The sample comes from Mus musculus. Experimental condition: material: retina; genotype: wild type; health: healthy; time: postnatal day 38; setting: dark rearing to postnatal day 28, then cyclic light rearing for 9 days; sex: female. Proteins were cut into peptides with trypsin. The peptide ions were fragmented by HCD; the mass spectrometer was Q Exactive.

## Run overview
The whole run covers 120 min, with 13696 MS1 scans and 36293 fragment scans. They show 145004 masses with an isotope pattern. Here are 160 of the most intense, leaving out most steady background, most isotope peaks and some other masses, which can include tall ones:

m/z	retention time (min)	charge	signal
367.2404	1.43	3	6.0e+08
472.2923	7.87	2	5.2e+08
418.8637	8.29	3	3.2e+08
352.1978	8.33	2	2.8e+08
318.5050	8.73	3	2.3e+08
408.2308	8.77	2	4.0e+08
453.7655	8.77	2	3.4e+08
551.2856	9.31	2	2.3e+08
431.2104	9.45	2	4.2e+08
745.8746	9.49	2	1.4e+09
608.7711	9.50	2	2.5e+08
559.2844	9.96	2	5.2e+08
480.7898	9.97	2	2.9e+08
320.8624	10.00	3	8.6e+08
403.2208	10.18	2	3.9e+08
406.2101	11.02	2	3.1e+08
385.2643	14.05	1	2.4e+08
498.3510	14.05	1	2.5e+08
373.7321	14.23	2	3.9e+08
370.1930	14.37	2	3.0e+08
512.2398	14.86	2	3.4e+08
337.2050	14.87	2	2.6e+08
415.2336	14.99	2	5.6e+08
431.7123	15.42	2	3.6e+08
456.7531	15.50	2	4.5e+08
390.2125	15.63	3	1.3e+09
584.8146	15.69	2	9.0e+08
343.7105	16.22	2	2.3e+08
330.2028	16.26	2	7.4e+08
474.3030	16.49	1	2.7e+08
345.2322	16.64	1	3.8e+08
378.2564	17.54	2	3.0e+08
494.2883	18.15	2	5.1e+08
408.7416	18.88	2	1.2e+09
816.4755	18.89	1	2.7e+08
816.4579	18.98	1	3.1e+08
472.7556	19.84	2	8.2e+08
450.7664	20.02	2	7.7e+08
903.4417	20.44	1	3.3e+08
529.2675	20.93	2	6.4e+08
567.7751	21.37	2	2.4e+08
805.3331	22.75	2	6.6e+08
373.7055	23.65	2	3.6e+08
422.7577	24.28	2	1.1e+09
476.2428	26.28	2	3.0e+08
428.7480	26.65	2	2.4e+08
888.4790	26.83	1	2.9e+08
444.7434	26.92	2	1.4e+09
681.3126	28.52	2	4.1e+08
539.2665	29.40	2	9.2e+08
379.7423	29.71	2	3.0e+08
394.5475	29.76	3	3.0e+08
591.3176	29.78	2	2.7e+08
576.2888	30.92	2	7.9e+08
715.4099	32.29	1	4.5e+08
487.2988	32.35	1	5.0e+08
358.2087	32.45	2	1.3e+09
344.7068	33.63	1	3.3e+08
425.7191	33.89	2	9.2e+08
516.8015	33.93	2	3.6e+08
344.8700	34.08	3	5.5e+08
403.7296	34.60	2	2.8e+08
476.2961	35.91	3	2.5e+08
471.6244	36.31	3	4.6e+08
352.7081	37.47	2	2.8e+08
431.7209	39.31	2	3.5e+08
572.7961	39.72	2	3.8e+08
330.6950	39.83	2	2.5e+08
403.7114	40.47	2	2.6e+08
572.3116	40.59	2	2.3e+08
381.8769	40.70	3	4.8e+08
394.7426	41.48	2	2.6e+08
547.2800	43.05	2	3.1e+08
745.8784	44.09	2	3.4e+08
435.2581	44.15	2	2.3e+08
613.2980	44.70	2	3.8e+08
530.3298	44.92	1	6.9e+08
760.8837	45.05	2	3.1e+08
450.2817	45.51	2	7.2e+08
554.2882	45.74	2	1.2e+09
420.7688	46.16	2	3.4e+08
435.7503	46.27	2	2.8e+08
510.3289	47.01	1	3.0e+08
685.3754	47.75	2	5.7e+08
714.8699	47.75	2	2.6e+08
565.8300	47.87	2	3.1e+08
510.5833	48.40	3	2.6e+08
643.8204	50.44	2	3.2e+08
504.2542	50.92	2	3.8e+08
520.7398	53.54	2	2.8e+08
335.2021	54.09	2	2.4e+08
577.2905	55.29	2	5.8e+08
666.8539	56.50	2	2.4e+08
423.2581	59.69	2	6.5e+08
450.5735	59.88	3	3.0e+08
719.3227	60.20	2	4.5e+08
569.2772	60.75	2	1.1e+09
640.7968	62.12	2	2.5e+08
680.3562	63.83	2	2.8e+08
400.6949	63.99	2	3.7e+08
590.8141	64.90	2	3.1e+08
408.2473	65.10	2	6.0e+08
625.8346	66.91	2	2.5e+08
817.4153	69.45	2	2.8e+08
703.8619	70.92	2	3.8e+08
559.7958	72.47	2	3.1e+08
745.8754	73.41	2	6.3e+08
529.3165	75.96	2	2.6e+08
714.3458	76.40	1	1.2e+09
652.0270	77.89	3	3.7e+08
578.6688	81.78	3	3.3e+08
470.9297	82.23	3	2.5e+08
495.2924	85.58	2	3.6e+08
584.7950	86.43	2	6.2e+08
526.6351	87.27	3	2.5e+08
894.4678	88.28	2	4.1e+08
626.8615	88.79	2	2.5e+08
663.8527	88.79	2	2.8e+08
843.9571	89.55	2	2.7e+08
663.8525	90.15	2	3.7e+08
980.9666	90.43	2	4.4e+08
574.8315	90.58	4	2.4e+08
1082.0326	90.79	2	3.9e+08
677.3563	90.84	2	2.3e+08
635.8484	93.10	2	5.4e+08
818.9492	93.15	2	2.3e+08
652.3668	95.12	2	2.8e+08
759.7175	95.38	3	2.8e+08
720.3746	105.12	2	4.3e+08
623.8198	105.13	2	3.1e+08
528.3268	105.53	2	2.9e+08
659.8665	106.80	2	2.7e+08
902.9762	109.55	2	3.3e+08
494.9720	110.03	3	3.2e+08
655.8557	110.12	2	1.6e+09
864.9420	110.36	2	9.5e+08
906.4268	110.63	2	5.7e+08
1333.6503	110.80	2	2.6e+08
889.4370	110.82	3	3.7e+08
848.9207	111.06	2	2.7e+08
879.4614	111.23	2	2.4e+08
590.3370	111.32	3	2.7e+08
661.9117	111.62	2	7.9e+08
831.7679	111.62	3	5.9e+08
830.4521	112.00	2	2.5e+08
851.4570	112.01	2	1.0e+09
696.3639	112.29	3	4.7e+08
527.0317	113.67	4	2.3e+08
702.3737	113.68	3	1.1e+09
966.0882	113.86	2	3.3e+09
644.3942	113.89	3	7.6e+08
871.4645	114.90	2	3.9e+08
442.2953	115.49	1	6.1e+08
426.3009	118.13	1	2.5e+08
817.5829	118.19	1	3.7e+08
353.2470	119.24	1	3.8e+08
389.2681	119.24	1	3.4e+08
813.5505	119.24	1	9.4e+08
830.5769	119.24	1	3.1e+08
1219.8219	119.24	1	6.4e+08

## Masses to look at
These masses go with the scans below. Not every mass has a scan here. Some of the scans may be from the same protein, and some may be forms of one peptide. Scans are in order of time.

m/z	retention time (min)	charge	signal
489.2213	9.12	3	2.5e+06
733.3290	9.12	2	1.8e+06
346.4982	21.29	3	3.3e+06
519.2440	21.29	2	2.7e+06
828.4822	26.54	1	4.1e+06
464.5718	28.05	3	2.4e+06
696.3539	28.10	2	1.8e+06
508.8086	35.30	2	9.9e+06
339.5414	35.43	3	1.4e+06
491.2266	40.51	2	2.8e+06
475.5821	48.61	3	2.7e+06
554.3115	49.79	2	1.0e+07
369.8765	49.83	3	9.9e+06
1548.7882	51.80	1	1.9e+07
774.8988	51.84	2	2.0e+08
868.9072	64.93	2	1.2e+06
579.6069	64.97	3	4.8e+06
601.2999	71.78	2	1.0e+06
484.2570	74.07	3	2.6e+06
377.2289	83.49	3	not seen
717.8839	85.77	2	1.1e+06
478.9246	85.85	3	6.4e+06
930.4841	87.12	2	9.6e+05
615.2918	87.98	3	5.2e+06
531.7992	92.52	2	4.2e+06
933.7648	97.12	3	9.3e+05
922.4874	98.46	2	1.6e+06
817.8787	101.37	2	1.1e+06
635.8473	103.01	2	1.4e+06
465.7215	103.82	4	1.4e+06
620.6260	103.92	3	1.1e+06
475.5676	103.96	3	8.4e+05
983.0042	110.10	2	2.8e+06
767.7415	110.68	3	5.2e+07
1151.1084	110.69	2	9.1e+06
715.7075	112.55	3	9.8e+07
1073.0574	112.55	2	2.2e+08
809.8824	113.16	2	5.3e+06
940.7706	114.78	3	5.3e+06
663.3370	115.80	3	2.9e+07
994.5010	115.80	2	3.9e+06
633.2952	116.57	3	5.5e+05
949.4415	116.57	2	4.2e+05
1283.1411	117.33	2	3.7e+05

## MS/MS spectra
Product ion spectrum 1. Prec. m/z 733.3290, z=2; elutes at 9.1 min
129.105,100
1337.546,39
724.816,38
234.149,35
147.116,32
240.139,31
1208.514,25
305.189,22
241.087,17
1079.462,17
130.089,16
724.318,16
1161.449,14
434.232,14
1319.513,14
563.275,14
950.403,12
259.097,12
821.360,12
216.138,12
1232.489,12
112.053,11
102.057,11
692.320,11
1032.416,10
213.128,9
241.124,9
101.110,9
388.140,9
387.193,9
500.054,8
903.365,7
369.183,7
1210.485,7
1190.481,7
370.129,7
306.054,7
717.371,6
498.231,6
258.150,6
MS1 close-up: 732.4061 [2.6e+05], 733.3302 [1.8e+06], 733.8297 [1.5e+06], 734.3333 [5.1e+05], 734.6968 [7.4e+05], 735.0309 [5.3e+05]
Best match: ERTEEPM(ox)ETEAK (0.90)
Protein: Chromodomain-helicase-DNA-binding protein 4 (Chd4, Q6PDQ2)
Peak annotations:
258.150: a2
369.183: b3-H2O
387.193: b3
498.231: b4-H2O
724.318: y6
724.816: p-NH3++
821.360: y7
950.403: y8
1079.462: y9
1319.513: b11

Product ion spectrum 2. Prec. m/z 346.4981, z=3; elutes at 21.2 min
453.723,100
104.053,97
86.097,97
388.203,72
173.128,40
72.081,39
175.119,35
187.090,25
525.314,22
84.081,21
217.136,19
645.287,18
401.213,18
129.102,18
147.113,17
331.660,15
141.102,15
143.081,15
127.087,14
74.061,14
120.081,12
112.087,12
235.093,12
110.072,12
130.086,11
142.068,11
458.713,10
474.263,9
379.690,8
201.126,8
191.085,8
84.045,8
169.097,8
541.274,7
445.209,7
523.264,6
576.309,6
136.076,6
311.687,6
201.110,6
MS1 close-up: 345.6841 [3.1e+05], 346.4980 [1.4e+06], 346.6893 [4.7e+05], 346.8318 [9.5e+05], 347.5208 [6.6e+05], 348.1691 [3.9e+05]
Best match: MMIGRC(cam)NR (0.85)
Protein: Pyruvate kinase PKM (Pkm, P52480)
Peak annotations:
86.097: Imm-L/I
104.053: Imm-M
112.087: Imm-R-NH3
175.119: y1
235.093: a2
331.660: y5++
379.690: y6-NH3++
388.203: y6++
445.209: y7-NH3++
453.723: y7++
645.287: y5-NH3

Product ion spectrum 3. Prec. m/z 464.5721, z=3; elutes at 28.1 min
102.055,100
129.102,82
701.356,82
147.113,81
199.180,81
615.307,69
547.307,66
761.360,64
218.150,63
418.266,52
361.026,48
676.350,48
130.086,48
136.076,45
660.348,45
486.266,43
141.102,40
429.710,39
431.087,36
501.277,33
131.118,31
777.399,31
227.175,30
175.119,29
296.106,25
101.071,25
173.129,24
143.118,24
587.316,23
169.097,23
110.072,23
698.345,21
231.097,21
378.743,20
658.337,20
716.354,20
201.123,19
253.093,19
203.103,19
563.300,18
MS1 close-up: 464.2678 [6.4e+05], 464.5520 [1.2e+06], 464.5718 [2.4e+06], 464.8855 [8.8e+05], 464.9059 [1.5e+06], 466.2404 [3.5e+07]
Best match: LRN(deam)TETEESLAK (0.95)
Protein: Guanylate kinase (Guk1, Q64520)
Peak annotations:
102.055: Imm-E
129.102: y1-H2O
130.086: y1-NH3
147.113: y1
201.123: y2-NH3
218.150: y2
418.266: y4
486.266: b4
547.307: y5
587.316: a5
615.307: b5
658.337: y6-H2O
676.350: y6
698.345: b6-H2O
716.354: b6
777.399: y7

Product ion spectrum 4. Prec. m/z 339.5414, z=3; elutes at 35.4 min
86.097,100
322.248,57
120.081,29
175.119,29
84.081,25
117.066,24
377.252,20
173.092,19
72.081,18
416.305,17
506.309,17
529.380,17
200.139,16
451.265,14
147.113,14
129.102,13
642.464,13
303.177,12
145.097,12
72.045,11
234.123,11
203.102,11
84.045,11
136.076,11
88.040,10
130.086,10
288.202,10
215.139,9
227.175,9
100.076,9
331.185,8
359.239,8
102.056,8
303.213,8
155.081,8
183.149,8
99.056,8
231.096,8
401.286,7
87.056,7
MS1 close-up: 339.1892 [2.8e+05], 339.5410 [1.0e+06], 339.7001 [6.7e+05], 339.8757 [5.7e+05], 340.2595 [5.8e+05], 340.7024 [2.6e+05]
Best match: DTASLLKIR (0.95)
Protein: Ankyrin repeat domain-containing protein 26 (Ankrd26, Q811D2)
Peak annotations:
84.081: Imm-K-NH3
86.097: Imm-L/I
88.040: a1
175.119: y1
200.139: y3-NH3++
288.202: y2
529.380: y4
642.464: y5

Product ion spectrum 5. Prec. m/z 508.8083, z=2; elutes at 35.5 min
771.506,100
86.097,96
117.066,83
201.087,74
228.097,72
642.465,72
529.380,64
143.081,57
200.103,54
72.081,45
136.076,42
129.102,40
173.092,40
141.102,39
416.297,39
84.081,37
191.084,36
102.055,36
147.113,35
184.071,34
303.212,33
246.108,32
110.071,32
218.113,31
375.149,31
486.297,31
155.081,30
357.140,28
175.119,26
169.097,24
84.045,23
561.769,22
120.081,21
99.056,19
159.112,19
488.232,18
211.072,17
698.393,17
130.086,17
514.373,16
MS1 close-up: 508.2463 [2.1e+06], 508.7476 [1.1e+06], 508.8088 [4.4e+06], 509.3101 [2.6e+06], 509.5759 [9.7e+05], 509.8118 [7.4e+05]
The same neutral mass as scan 4, in a different charge state and at about the same time. The peaks in common include scan 4's y1, y4 and y5.
Best match: DTASLLKIR (0.98)
Protein: Ankyrin repeat domain-containing protein 26 (Ankrd26, Q811D2)
Peak annotations:
84.081: Imm-K-NH3
86.097: Imm-L/I
175.119: y1
357.140: b4-H2O
375.149: b4
416.297: y3
488.232: b5
529.380: y4
642.465: y5

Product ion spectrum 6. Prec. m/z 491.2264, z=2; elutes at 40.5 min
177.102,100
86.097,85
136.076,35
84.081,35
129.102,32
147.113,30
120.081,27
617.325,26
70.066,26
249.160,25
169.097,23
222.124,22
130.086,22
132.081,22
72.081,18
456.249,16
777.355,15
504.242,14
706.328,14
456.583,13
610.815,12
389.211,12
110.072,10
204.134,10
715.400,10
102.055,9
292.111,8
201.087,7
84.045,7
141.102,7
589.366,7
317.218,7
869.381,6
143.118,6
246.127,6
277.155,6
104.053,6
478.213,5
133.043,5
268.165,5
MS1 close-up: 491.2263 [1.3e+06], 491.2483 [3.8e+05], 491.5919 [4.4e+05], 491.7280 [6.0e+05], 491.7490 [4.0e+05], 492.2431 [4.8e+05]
Best match: (cam)-FC(cam)LDNGAK (0.90)
Protein: Phosphoglycerate kinase 1 (Pgk1, P09411)
Peak annotations:
84.081: Imm-K-NH3
86.097: Imm-L/I
120.081: Imm-F
129.102: y1-H2O
130.086: y1-NH3
133.043: Imm-C(cam)
147.113: y1
177.102: a1
389.211: y4
478.213: b3
504.242: y5
617.325: y6
777.355: y7

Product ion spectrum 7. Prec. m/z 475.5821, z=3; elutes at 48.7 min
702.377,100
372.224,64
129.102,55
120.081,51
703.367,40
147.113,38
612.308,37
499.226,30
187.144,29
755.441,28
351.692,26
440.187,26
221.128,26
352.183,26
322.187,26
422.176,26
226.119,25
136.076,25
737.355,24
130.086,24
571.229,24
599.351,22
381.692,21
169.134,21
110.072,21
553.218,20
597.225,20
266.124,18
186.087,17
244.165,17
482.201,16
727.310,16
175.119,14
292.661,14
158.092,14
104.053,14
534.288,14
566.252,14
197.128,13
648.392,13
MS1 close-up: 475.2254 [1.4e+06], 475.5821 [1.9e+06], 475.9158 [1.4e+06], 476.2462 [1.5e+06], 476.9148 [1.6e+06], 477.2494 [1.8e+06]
Best match: (cam)-AHSSMVGVNLPQK (0.65); else AH(cam)SSMVGVNLPQK (0.10)
Protein: Phosphoglycerate kinase 1 (Pgk1, P09411), if the peptide is right
Peak annotations, assuming the first:
104.053: Imm-M
110.072: Imm-H
129.102: y1-H2O
130.086: y1-NH3
147.113: y1
266.124: b2
372.224: y3
422.176: b4-H2O
440.187: b4
553.218: b5-H2O
571.229: b5
599.351: y5
755.441: y7

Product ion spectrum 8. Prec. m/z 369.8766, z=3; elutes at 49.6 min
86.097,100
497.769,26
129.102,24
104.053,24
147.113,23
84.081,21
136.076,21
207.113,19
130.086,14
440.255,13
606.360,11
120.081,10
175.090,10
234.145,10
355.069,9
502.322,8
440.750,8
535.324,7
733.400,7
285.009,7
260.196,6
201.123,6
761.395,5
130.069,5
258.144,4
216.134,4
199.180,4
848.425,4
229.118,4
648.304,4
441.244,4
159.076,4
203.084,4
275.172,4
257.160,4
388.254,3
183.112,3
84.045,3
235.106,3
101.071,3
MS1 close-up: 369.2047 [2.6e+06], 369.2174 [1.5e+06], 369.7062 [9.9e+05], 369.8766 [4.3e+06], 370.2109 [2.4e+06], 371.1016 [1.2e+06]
Best match: IDAFRASLSK (0.99)
Protein: Phosphoglycerate kinase 1 (Pgk1, P09411)
Peak annotations:
84.081: Imm-K-NH3
86.097: Imm-L/I
120.081: Imm-F
129.102: y1-H2O
130.086: y1-NH3
147.113: y1
159.076: internal-AS
201.123: a2
216.134: y2-H2O
229.118: b2
234.145: y2
440.255: y8++
497.769: y9++
733.400: a7
761.395: b7

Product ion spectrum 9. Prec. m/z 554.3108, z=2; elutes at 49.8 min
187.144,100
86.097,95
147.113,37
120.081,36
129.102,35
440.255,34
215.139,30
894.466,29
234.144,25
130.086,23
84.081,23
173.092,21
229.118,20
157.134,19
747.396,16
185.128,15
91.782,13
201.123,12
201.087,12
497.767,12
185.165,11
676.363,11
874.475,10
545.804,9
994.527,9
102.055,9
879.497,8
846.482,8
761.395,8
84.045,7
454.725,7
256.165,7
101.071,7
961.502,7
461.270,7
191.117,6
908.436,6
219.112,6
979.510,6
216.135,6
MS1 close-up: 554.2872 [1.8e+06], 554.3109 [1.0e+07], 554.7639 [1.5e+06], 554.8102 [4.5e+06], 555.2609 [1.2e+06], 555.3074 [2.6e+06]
Same neutral mass as scan 8, in a different charge state and at about the same time. The peaks in common include that scan's b2, b7, y1, y2, y8++ and y9++.
Best match: IDAFRASLSK (0.99)
Protein: Phosphoglycerate kinase 1 (Pgk1, P09411)
Peak annotations:
84.081: Imm-K-NH3
86.097: Imm-L/I
120.081: Imm-F
129.102: y1-H2O
130.086: y1-NH3
147.113: y1
191.117: internal-AF-CO
201.123: a2
216.135: y2-H2O
219.112: internal-AF
229.118: b2
234.144: y2
440.255: y8++
497.767: y9++
761.395: b7
846.482: a8
874.475: b8
879.497: y8
961.502: b9
994.527: y9

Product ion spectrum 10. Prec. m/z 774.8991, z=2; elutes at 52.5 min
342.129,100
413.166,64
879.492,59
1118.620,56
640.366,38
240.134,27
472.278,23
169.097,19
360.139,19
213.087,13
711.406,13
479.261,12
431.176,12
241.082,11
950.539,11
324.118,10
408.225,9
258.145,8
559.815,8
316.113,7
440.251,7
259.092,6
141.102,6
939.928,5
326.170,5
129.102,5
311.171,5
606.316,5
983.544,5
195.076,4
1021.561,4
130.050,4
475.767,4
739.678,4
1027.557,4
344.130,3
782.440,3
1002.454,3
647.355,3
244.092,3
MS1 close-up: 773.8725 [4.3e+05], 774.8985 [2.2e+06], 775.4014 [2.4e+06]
Best match: (ac)-SETAPAAPAAPAPVEK (0.99)
Protein: Histone H1.3 (H1-3, P43277)
Peak annotations:
129.102: y1-H2O
130.050: b1
141.102: internal-AP-CO
169.097: internal-AP
240.134: internal-APA
241.082: b2-H2O
258.145: y2-H2O
259.092: b2
311.171: internal-APAA
326.170: internal-PVE
342.129: b3-H2O
360.139: b3
408.225: internal-PAAPA
413.166: b4-H2O
431.176: b4
440.251: y9++
472.278: y4
475.767: y10++
479.261: internal-PAAPAA
559.815: y12++
640.366: y6
711.406: y7
782.440: y8
879.492: y9
950.539: y10
1021.561: y11
1118.620: y12

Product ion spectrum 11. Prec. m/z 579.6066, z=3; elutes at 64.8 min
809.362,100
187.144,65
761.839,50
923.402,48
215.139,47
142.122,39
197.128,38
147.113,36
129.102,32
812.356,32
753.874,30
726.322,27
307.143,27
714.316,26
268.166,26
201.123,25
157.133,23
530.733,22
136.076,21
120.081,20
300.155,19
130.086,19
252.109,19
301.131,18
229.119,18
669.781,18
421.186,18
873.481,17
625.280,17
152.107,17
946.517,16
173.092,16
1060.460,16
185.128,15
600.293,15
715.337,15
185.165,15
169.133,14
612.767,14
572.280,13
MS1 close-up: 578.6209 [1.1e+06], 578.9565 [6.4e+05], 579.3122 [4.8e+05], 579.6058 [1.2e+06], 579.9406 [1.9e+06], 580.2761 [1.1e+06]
Best match: LTALDYHNPSGFNC(cam)K (0.99)
Protein: RNA transcription, translation and transport factor protein (RTRAF, Q9CQE8)
Peak annotations:
120.081: Imm-F
129.102: y1-H2O
130.086: y1-NH3
136.076: Imm-Y
147.113: y1
157.133: internal-AL-CO
173.092: internal-TA
185.128: internal-AL
187.144: a2
197.128: b2-H2O
201.123: internal-LD-CO
215.139: b2
229.119: internal-LD
252.109: internal-HN
268.166: b3-H2O
300.155: internal-ALD
301.131: internal-YH
307.143: y2
421.186: y3
530.733: y9++
625.280: y5
669.781: y11++
726.322: y12++
761.839: y13++
809.362: y7
923.402: y8
1060.460: y9

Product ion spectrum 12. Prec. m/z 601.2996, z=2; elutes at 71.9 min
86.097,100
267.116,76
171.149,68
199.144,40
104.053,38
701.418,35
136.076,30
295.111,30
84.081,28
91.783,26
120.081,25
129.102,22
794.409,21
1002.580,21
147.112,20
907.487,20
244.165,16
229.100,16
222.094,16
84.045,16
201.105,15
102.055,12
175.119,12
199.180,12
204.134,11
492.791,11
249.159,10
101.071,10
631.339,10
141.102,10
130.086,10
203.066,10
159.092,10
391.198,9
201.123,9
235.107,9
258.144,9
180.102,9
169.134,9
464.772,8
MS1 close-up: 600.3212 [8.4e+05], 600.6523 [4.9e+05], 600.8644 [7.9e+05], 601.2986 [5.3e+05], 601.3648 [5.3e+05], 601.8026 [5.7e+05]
Best match: MYLYNIQEK (0.99)
Protein: Anoctamin-2 (Ano2, Q8CFW1)
Peak annotations:
84.045: Imm-E-H2O
84.081: Imm-K-NH3
86.097: Imm-L/I
101.071: Imm-Q
102.055: Imm-E
104.053: Imm-M
129.102: y1-H2O
130.086: y1-NH3
136.076: Imm-Y
147.112: y1
258.144: y2-H2O
267.116: a2
295.111: b2
391.198: internal-LYN
631.339: y5
794.409: y6
907.487: y7

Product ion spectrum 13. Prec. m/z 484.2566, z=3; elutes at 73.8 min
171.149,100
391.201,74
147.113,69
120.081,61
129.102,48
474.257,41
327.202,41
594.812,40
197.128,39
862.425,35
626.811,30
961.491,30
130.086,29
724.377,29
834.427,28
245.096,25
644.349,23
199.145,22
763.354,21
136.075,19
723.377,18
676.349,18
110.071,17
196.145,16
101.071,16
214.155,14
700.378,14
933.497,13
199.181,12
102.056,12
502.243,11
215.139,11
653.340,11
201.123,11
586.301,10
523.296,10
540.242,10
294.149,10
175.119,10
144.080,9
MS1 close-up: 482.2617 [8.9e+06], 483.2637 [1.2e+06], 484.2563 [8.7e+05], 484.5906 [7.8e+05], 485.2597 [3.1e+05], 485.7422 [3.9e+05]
Best match: VVMRVDFNVPM(ox)K (0.99)
Protein: Phosphoglycerate kinase 1 (Pgk1, P09411)
Peak annotations:
120.081: Imm-F
129.102: y1-H2O
130.086: y1-NH3
147.113: y1
171.149: a2
197.128: internal-VP
199.145: b2
245.096: internal-PM(ox)
294.149: y2
327.202: y3-CH4SO
391.201: y3
502.243: internal-MRVD
594.812: y10-CH4SO++
626.811: y10++
644.349: y11-CH4SO++
676.349: y11++
700.378: b6
933.497: a8
961.491: b8

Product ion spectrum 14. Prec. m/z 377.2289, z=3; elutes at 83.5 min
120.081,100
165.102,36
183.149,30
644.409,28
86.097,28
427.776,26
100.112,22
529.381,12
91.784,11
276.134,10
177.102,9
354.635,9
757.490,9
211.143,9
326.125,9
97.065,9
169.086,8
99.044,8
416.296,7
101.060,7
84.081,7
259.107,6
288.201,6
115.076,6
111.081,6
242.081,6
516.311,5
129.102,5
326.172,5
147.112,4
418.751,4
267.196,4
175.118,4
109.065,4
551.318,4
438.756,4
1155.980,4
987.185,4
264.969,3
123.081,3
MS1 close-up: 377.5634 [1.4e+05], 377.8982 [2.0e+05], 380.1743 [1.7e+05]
Best match: FQPIDLIRK (0.99)
Protein: Anoctamin-2 (Ano2, Q8CFW1)
Peak annotations:
84.081: Imm-K-NH3
86.097: Imm-L/I
120.081: Imm-F
129.102: y1-H2O
147.112: y1
183.149: internal-PI-CO
211.143: internal-PI
259.107: b2-NH3
276.134: b2
326.172: internal-PID
416.296: y3
427.776: y7++
529.381: y4
644.409: y5
757.490: y6

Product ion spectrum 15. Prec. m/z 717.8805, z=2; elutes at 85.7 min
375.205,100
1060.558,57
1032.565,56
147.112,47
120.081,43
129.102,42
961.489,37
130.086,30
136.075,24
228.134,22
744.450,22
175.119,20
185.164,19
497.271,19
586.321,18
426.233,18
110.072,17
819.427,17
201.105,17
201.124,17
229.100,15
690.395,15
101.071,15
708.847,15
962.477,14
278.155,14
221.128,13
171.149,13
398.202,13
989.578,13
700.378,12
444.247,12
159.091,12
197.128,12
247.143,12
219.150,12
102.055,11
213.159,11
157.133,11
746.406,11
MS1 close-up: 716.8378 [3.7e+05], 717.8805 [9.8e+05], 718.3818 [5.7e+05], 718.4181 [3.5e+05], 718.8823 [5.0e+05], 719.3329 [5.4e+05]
Relative to scan 13, the neutral mass is about 16.00 Da lighter. The peaks in common include that scan's b6, b8 and y1. Moved by the same mass: that scan's y2 to 278.155, y3 to 375.205.
Best match: VVMRVDFNVPMK (0.90)
Protein: Phosphoglycerate kinase 1 (Pgk1, P09411)
Peak annotations:
120.081: Imm-F
129.102: y1-H2O
130.086: y1-NH3
147.112: y1
171.149: a2
278.155: y2
375.205: y3
700.378: b6
961.489: b8
1032.565: a9
1060.558: b9

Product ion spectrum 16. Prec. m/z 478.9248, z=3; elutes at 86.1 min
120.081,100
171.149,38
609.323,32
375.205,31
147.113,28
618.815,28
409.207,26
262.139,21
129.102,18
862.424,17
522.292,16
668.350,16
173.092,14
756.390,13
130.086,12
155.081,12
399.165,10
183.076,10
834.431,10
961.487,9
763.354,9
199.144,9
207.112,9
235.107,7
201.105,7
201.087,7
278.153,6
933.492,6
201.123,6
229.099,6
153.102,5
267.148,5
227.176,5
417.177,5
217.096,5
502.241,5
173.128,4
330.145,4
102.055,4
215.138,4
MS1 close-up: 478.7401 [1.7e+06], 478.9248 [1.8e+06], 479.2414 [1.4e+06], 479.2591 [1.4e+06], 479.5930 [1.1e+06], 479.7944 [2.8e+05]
Same neutral mass as scan 15, at another charge and at about the same time. Recurring here: scan 15's b8, y1, y2 and y3.
Best match: VVMRVDFNVPMK (0.99)
Protein: Phosphoglycerate kinase 1 (Pgk1, P09411)
Peak annotations:
120.081: Imm-F
129.102: y1-H2O
130.086: y1-NH3
147.113: y1
171.149: a2
199.144: b2
201.105: internal-PM-CO
229.099: internal-PM
278.153: y2
375.205: y3
502.241: internal-MRVD
618.815: y10++
668.350: y11++
933.492: a8
961.487: b8
Probably co-isolated: EAFSLFDK (2+), giving b2 201.087, y2 262.139, y3 409.207, y4 522.292, y5 609.323, y6 756.390

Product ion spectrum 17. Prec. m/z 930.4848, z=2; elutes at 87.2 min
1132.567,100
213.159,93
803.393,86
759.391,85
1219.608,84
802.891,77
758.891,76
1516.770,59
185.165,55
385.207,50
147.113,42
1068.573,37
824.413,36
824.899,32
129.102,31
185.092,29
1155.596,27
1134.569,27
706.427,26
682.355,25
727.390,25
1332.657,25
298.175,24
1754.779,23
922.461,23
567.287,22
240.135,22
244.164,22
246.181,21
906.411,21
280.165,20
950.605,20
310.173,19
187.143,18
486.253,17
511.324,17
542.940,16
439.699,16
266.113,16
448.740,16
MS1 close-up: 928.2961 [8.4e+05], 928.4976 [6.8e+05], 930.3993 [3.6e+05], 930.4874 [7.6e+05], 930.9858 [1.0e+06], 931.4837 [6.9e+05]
Best match: VLMPSLSPTM(ox)EQGNIVK (0.90)
Protein: Pyruvate dehydrogenase protein X component, mitochondrial (Pdhx, Q8BKZ9)
Peak annotations:
129.102: y1-H2O
147.113: y1
185.092: internal-PS
185.165: a2
213.159: b2
246.181: y2
280.165: internal-PSL-H2O
298.175: internal-PSL
385.207: internal-PSLS
758.891: y14++
759.391: y14++ isotope
824.413: y15++
1068.573: y10-CH4SO
1132.567: y10
1155.596: y11-CH4SO
1219.608: y11
1516.770: y14

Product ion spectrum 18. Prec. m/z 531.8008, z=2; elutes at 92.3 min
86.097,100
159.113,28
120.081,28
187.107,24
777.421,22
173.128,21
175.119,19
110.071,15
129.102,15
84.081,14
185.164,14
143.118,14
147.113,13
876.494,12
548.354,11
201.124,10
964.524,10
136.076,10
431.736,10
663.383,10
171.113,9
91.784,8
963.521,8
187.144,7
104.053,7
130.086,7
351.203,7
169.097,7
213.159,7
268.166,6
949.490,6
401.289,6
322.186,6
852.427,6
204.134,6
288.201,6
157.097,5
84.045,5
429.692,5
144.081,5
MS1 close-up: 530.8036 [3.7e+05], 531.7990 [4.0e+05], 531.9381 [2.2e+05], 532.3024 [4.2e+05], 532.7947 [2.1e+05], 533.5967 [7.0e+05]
Best match: VSVNDFIIR (0.99)
Protein: Pyruvate dehydrogenase protein X component, mitochondrial (Pdhx, Q8BKZ9)
Peak annotations:
86.097: Imm-L/I
120.081: Imm-F
159.113: a2
169.097: b2-H2O
175.119: y1
187.107: b2
268.166: b3-H2O
288.201: y2
401.289: y3
548.354: y4
663.383: y5
777.421: y6
876.494: y7
963.521: y8

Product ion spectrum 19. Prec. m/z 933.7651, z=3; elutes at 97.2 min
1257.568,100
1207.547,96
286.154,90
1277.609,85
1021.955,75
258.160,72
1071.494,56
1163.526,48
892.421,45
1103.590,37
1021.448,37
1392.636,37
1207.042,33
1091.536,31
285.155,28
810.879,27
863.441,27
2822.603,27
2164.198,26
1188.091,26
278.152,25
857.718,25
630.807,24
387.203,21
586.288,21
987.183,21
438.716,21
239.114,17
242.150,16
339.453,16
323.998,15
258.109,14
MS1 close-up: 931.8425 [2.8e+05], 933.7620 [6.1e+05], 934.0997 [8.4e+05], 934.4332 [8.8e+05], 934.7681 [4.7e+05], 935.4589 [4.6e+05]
Best match: VWTSGQVEEYDLDADDINSRVEMK (0.90)
Protein: Aquaporin-1 (Aqp1, Q02013)
Peak annotations:
258.160: a2
278.152: y2
285.155: internal-GQV
286.154: b2
387.203: b3
810.879: y14++
863.441: y7
892.421: y15++
1021.448: y17++
1021.955: y17++ isotope
1091.536: y9
1163.526: y20++
1207.042: y21++
1257.568: y22++
1277.609: y11
1392.636: y12

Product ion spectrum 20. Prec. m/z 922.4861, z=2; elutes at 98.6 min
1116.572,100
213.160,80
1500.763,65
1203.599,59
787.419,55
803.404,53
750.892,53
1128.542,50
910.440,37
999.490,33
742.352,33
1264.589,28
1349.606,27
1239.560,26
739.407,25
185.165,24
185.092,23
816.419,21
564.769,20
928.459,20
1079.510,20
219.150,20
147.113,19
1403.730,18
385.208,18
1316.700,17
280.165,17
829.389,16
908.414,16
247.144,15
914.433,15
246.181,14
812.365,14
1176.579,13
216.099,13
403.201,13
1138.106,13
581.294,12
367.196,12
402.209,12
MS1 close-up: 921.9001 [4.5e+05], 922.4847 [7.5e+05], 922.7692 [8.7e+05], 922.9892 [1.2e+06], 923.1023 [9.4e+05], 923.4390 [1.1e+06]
Compared with scan 17, the neutral mass is about 16.00 Da lighter. The peaks in common include that scan's b2, y1 and y2. Moved by the same mass, divided by the ion's charge: scan 17's y10 to 1116.572, y11 to 1203.599, y14 to 1500.763, y14++ to 750.892, y15++ to 816.419.
Best match: VLMPSLSPTMEQGNIVK (0.99)
Protein: Pyruvate dehydrogenase protein X component, mitochondrial (Pdhx, Q8BKZ9)
Peak annotations:
147.113: y1
185.092: internal-PS
185.165: a2
213.160: b2
246.181: y2
385.208: internal-PSLS
750.892: y14++
787.419: y7
816.419: y15++
1116.572: y10
1203.599: y11
1316.700: y12
1403.730: y13
1500.763: y14
Probably co-isolated: AYHEQLSVAEITNAC(cam)FEPANQM(ox)VK (3+), giving b6 742.352, y7 803.404, b7 829.389, b8 928.459, b9 999.490

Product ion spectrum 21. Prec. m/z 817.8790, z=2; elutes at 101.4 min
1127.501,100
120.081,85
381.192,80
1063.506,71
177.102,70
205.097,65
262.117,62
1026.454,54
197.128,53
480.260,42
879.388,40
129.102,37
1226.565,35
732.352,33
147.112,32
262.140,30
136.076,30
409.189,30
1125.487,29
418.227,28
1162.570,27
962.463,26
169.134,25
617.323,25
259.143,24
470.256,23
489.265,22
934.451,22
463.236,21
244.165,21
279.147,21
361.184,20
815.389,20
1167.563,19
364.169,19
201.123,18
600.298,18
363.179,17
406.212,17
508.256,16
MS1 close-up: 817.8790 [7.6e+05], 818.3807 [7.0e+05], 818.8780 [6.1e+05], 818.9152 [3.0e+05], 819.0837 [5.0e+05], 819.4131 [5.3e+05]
Best match: GFGFVTFM(ox)DQAGVDK (0.99)
Protein: RNA-binding protein Musashi homolog 1 (Msi1, Q61474)
Peak annotations:
120.081: Imm-F
129.102: y1-H2O
147.112: y1
177.102: a2
201.123: internal-VT
205.097: b2
262.117: b3
262.140: y2
381.192: a4
409.189: b4
418.227: y4
480.260: a5
489.265: y5
508.256: b5
600.298: y6-NH3
617.323: y6
732.352: y7
815.389: y8-CH4SO
879.388: y8
1026.454: y9
1063.506: y10-CH4SO
1127.501: y10
1162.570: y11-CH4SO
1226.565: y11

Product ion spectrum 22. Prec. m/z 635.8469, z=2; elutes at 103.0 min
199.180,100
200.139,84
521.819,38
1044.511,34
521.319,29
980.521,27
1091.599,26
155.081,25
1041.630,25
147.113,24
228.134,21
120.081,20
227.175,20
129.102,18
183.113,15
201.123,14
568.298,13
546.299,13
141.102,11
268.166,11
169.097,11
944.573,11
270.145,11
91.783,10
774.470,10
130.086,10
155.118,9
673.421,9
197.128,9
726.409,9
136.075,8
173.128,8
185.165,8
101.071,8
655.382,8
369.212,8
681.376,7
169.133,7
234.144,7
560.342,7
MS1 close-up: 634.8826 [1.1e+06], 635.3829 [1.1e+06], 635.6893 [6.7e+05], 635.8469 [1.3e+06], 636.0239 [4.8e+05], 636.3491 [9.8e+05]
Best match: IIGGGM(ox)AFTFLK (0.80)
Protein: Phosphoglycerate kinase 1 (Pgk1, P09411), if the peptide is right
Peak annotations:
120.081: Imm-F
129.102: y1-H2O
130.086: y1-NH3
147.113: y1
199.180: a2
227.175: b2
228.134: internal-IGG
655.382: y5
726.409: y6
980.521: y10-CH4SO
1044.511: y10

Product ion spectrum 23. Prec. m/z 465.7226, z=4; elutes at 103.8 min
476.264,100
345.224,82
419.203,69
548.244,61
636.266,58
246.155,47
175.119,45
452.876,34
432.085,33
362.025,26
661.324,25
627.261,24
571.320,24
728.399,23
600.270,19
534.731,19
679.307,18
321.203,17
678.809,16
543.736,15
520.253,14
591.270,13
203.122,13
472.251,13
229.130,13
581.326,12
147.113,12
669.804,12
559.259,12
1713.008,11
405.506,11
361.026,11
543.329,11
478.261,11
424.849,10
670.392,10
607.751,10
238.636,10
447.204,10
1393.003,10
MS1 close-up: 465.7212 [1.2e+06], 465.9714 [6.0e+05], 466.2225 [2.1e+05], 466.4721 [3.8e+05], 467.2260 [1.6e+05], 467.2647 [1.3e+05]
Best match: RFDEILEASDGIMVAR with a potassium ion in place of a proton (+37.956 Da) (unlocalised) (0.90)
Protein: Pyruvate kinase PKM (Pkm, P52480)
Peak annotations:
175.119: y1
229.130: y2-NH3
238.636: y4++
246.155: y2
345.224: y3
419.203: b3
476.264: y4
520.253: a4
534.731: y10-H2O++
543.736: y10++
548.244: b4
591.270: y11-H2O++
607.751: b10++
627.261: b11-H2O++
636.266: b11++
661.324: b5

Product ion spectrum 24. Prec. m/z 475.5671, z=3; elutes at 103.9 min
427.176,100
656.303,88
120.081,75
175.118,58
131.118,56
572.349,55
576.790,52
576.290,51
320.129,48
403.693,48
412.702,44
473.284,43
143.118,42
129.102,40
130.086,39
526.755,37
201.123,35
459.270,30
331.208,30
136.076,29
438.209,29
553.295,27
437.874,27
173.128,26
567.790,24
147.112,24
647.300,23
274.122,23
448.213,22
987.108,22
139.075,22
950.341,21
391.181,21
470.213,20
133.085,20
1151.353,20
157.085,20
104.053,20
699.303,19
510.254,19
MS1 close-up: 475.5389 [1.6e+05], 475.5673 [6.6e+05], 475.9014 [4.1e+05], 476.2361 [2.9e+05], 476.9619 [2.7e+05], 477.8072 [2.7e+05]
Best match: IC(cam)VLDVDLQGVR plus a calcium ion in place of two protons (+37.947 Da), site not determined (0.90)
Protein: Guanylate kinase (Guk1, Q64520)
Peak annotations:
175.118: y1
274.122: b2
331.208: y3
403.693: y7-H2O++
412.702: y7++
437.874: y11+++
438.209: y11+++ isotope
459.270: y4
470.213: y8++
526.755: y9++
572.349: y5
576.290: y10++
576.790: y10++ isotope
647.300: y11-H2O++
656.303: y11++

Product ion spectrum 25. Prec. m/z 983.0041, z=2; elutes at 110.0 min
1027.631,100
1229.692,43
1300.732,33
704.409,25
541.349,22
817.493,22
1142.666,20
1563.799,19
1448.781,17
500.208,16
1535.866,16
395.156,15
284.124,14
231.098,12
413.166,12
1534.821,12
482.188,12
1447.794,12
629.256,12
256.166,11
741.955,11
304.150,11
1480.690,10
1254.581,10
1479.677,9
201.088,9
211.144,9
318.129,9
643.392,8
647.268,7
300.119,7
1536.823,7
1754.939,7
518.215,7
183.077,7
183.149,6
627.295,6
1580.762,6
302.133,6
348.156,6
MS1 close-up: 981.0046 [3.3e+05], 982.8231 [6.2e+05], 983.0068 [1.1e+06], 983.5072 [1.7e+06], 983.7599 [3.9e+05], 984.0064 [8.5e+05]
Best match: EATESFASDPILYRPVAV (0.99)
Protein: Pyruvate kinase PKM (Pkm, P52480)
Peak annotations:
183.077: b2-H2O
183.149: internal-PI-CO
201.088: b2
211.144: internal-PI
231.098: internal-TE
284.124: b3-H2O
300.119: internal-SDP
302.133: b3
318.129: internal-TES
413.166: b4-H2O
518.215: b5
541.349: y5
643.392: internal-PILYR
647.268: b6-H2O
704.409: y6
817.493: y7
1027.631: y9
1142.666: y10
1229.692: y11
1300.732: y12
1447.794: y13
1534.821: y14
1580.762: b14

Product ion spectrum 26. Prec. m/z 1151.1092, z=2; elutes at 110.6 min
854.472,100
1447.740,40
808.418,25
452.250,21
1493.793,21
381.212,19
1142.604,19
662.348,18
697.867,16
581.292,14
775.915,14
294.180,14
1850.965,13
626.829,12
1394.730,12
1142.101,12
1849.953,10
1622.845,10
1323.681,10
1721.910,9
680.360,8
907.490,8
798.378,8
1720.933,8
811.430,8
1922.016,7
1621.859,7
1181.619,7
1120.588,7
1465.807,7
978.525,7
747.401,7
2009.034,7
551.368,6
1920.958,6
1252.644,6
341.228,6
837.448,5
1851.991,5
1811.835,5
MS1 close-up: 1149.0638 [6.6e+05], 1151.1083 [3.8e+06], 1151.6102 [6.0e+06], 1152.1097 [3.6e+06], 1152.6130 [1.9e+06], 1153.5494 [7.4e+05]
Best match: RLAPITSDPTEAAAVGAVEASFK (0.99)
Protein: Pyruvate kinase PKM (Pkm, P52480)
Peak annotations:
294.180: y2
341.228: b3
381.212: y3
452.250: y4
551.368: b5
581.292: y5
626.829: b12++
662.348: b13++
680.360: y6
697.867: b14++
747.401: b15++
775.915: b16++
808.418: y8
811.430: b17++
837.448: b8-NH3
854.472: b8
907.490: y9
978.525: y10
1120.588: y12
1142.101: p-H2O++
1142.604: p-H2O++ isotope
1181.619: b11
1252.644: b12
1323.681: b13
1394.730: b14
1447.740: y15
1465.807: a15
1493.793: b15
1621.859: b17
1720.933: b18
1849.953: b19
1850.965: b19 isotope

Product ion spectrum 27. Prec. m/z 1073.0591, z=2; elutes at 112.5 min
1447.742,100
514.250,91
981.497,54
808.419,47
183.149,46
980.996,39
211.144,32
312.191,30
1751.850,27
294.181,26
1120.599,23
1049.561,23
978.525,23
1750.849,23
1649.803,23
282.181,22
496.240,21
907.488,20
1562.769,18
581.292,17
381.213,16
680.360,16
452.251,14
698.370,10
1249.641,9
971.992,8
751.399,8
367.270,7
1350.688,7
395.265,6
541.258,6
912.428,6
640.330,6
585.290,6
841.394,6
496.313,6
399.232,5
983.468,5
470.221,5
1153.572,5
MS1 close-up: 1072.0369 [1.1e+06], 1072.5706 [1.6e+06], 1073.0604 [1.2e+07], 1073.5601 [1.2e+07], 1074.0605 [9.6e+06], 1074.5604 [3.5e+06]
Against scan 26, the neutral mass is about 156.10 Da lighter. Recurring here: that scan's y4, y5, y6, y8, y9, y10, y12 and y15. Shifted by that mass: that scan's b5 to 395.265 (b4 here), b8 to 698.370 (b7 here).
Best match: LAPITSDPTEAAAVGAVEASFK (0.99)
Protein: Pyruvate kinase PKM (Pkm, P52480)
Peak annotations:
183.149: internal-PI-CO
211.144: internal-PI
282.181: b3
294.181: y2
312.191: internal-PIT
367.270: a4
381.213: y3
395.265: b4
452.251: y4
470.221: internal-PTEAA
496.313: b5
514.250: internal-PITSD
541.258: internal-PTEAAA
581.292: y5
680.360: y6
698.370: b7
751.399: y7
808.419: y8
907.488: y9
971.992: y20-H2O++
978.525: y10
980.996: y20++
981.497: y20++ isotope
1049.561: y11
1120.599: y12
1249.641: y13
1350.688: y14
1447.742: y15
1562.769: y16
1649.803: y17
1750.849: y18
1751.850: y18 isotope

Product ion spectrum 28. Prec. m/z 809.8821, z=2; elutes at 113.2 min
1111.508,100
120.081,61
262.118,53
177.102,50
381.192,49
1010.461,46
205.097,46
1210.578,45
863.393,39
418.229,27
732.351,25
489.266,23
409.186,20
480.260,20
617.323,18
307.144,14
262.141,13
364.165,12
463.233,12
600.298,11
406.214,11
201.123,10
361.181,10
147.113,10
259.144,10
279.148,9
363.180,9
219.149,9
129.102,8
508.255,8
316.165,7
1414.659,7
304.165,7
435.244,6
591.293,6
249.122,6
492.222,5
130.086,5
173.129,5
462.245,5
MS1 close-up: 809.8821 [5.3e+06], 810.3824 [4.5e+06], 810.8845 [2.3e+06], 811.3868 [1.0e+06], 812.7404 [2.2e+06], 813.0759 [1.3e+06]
Against scan 21, this peptide measures about 15.99 Da lighter. Shared peaks include scan 21's b4, b5, y1, y2, y4, y5, y6 and y7. Shifted by that mass: scan 21's y8 to 863.393, y9 to 1010.461, y10 to 1111.508, y11 to 1210.578.
Best match: GFGFVTFMDQAGVDK (0.99)
Protein: RNA-binding protein Musashi homolog 1 (Msi1, Q61474)
Peak annotations:
120.081: Imm-F
129.102: y1-H2O
130.086: y1-NH3
147.113: y1
173.129: internal-VT-CO
177.102: a2
201.123: internal-VT
205.097: b2
249.122: internal-TF
262.118: b3
262.141: y2
304.165: internal-GFV
381.192: a4
409.186: b4
418.229: y4
480.260: a5
489.266: y5
508.255: b5
591.293: b6-H2O
600.298: y6-NH3
617.323: y6
732.351: y7
863.393: y8
1010.461: y9
1111.508: y10
1210.578: y11
1414.659: y13

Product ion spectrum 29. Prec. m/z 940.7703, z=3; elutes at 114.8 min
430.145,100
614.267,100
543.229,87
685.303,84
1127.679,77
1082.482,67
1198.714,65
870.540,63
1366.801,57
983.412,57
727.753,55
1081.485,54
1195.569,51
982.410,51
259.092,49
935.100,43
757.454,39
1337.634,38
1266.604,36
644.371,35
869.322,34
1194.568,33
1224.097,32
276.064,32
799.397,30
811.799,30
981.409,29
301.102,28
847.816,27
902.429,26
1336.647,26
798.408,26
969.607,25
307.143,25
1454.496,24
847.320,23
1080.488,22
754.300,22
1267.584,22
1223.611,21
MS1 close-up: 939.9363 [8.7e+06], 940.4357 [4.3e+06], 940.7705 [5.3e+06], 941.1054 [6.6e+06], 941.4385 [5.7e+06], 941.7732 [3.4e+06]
Best match: DC(cam)VGPEVENAC(cam)ANPAAGTVILLENLR + a calcium ion in place of two protons (+37.947 Da) (site open) (0.40)
Protein: Phosphoglycerate kinase 1 (Pgk1, P09411), if the peptide is right
Peak annotations:
276.064: b2
644.371: y5
757.454: y6
870.540: y7
902.429: y25+++
935.100: p-NH3+++
969.607: y8
1127.679: y10
1198.714: y11
1366.801: y13
1454.496: b13

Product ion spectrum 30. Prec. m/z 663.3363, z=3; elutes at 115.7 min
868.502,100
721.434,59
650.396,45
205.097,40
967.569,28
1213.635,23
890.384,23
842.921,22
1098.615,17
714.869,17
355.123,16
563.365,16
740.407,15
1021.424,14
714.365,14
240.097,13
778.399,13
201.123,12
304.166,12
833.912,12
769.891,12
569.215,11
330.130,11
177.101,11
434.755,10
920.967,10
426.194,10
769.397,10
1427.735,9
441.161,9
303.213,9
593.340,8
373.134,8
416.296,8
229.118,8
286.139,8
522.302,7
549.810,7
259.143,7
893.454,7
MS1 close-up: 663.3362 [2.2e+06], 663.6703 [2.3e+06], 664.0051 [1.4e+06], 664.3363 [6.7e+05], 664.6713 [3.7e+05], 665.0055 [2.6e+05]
Best match: FGVEQDVDMVFASFIRK (0.99)
Protein: Pyruvate kinase PKM (Pkm, P52480)
Peak annotations:
177.101: a2
201.123: internal-VE-CO
205.097: b2
229.118: internal-VE
286.139: internal-GVE
303.213: y2
304.166: b3
330.130: internal-DVD
355.123: internal-EQD-H2O
373.134: internal-EQD
416.296: y3
434.755: y7++
549.810: y9++
563.365: y4
650.396: y5
714.365: y12++
714.869: y12++ isotope
721.434: y6
769.397: y13-H2O++
769.891: y13-NH3++
778.399: y13++
833.912: y14-H2O++
842.921: y14++
868.502: y7
890.384: b8
920.967: y16++
967.569: y8
1021.424: b9
1098.615: y9
1213.635: y10
1427.735: y12

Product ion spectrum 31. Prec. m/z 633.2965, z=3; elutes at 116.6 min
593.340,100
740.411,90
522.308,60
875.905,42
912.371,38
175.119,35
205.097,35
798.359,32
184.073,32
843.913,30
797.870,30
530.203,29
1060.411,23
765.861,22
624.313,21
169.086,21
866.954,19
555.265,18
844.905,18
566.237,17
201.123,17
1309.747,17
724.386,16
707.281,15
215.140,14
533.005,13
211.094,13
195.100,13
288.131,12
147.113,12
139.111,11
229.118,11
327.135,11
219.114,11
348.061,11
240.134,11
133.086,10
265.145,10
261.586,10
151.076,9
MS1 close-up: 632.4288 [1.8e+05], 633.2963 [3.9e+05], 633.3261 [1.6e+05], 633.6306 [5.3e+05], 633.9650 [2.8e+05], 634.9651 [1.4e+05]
Compared with scan 30, the neutral mass is about 90.12 Da lighter. Recurring here: scan 30's b2. Moved by the same mass, divided by the ion's charge: that scan's y14++ to 797.870 (y13++ here), y16++ to 875.905 (y15++ here).
Best match: FGVEQDVDM(ox)VFASFIR and a sodium ion in place of a proton (+21.982 Da), position not fixed by the fragments (0.90)
Protein: Pyruvate kinase PKM (Pkm, P52480)
Peak annotations:
175.119: y1
205.097: b2
219.114: internal-FA
522.308: y4
593.340: y5
740.411: y6
765.861: y13-CH4SO++
797.870: y13++
843.913: y15-CH4SO++
875.905: y15++
912.371: b8

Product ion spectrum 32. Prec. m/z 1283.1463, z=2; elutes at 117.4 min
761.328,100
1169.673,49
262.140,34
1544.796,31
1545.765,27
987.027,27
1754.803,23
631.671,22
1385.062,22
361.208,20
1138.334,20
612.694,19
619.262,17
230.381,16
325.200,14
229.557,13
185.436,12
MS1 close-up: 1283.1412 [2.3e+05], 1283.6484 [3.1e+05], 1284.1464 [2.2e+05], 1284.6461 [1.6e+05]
Best match: (ac)-TSTSENVLFGM(ox)GNPLLDISAVVDK (0.60)
Protein: a variant or close relative of Adenosine kinase (Adk, P55264), if the peptide is right
Peak annotations:
262.140: y2
361.208: y3
761.328: b7
1169.673: y11
1544.796: y15

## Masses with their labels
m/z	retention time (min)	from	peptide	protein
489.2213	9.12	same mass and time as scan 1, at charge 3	ERTEEPM(ox)ETEAK	Chd4
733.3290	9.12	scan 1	ERTEEPM(ox)ETEAK	Chd4
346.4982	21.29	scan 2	MMIGRC(cam)NR	Pkm
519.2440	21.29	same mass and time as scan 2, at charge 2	MMIGRC(cam)NR	Pkm
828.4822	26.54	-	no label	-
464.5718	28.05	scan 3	LRN(deam)TETEESLAK	Guk1
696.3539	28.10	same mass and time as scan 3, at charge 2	LRN(deam)TETEESLAK	Guk1
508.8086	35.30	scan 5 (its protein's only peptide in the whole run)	DTASLLKIR	Ankrd26 (rests on one peptide)
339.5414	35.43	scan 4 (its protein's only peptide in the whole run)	DTASLLKIR	Ankrd26 (rests on one peptide)
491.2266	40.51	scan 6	(cam)-FC(cam)LDNGAK	Pgk1
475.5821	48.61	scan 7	(cam)-AHSSMVGVNLPQK (uncertain)	Pgk1, if the peptide is right
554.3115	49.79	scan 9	IDAFRASLSK	Pgk1
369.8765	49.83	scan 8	IDAFRASLSK	Pgk1
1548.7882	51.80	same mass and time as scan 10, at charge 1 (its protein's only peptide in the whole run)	(ac)-SETAPAAPAAPAPVEK	H1-3 (rests on one peptide)
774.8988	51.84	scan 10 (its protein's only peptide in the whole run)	(ac)-SETAPAAPAAPAPVEK	H1-3 (rests on one peptide)
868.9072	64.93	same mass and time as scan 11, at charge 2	LTALDYHNPSGFNC(cam)K	RTRAF
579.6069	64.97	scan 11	LTALDYHNPSGFNC(cam)K	RTRAF
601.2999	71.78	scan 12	MYLYNIQEK	Ano2
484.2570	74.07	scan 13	VVMRVDFNVPM(ox)K	Pgk1
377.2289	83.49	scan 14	FQPIDLIRK	Ano2
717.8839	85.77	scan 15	VVMRVDFNVPMK	Pgk1
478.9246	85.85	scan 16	VVMRVDFNVPMK	Pgk1
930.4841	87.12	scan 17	VLMPSLSPTM(ox)EQGNIVK	Pdhx
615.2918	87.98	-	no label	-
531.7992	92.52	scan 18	VSVNDFIIR	Pdhx
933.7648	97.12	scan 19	VWTSGQVEEYDLDADDINSRVEMK	Aqp1
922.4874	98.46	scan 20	VLMPSLSPTMEQGNIVK	Pdhx
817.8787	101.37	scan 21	GFGFVTFM(ox)DQAGVDK	Msi1
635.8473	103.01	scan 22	IIGGGM(ox)AFTFLK (uncertain)	Pgk1, if the peptide is right
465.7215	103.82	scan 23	RFDEILEASDGIMVAR with a potassium ion in place of a proton (+37.956 Da) (unlocalised)	Pkm
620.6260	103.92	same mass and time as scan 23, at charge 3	RFDEILEASDGIMVAR plus a potassium ion in place of a proton (+37.956 Da), site not determined	Pkm
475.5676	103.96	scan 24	IC(cam)VLDVDLQGVR + a calcium ion in place of two protons (+37.947 Da) (site open)	Guk1
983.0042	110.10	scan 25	EATESFASDPILYRPVAV	Pkm
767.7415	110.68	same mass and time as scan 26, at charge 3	RLAPITSDPTEAAAVGAVEASFK	Pkm
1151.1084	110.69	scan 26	RLAPITSDPTEAAAVGAVEASFK	Pkm
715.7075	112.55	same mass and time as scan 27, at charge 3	LAPITSDPTEAAAVGAVEASFK	Pkm
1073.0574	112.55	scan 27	LAPITSDPTEAAAVGAVEASFK	Pkm
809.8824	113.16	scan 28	GFGFVTFMDQAGVDK	Msi1
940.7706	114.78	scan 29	DC(cam)VGPEVENAC(cam)ANPAAGTVILLENLR, carrying a calcium ion in place of two protons (+37.947 Da) at an undetermined site (only a guess)	Pgk1, if the peptide is right
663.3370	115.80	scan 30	FGVEQDVDMVFASFIRK	Pkm
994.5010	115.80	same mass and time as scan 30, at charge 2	FGVEQDVDMVFASFIRK	Pkm
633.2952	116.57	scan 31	FGVEQDVDM(ox)VFASFIR with a sodium ion in place of a proton (+21.982 Da) (unlocalised)	Pkm
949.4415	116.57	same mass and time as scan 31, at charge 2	FGVEQDVDM(ox)VFASFIR plus a sodium ion in place of a proton (+21.982 Da), site not determined	Pkm
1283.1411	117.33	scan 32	(ac)-TSTSENVLFGM(ox)GNPLLDISAVVDK (uncertain)	a variant or close relative of Adk, if the peptide is right

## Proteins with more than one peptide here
- Scans 2, 23, 25, 26, 27, 30 and 31: 7 peptides of Pyruvate kinase PKM (Pkm, P52480). These scans cover residues 93-110, 231-247, 279-294, 312-319 and 400-422 of its 531 residues.
- Scans 3 and 24: 2 peptides of Guanylate kinase (Guk1, Q64520). These scans cover residues 97-108 and 136-147 of its 198 residues.
- Scans 6, 8, 9, 13, 15 and 16: 3 peptides of Phosphoglycerate kinase 1 (Pgk1, P09411). These scans cover residues 19-30, 49-56 and 147-156 of its 417 residues. Scans 7, 22 and 29 may belong here too.
- Scans 12 and 14: 2 peptides of Anoctamin-2 (Ano2, Q8CFW1). These scans cover residues 260-268 and 345-353 of its 1002 residues.
- Scans 17, 18 and 20: 2 peptides of Pyruvate dehydrogenase protein X component, mitochondrial (Pdhx, Q8BKZ9). These scans cover residues 59-75 and 326-334 of its 501 residues.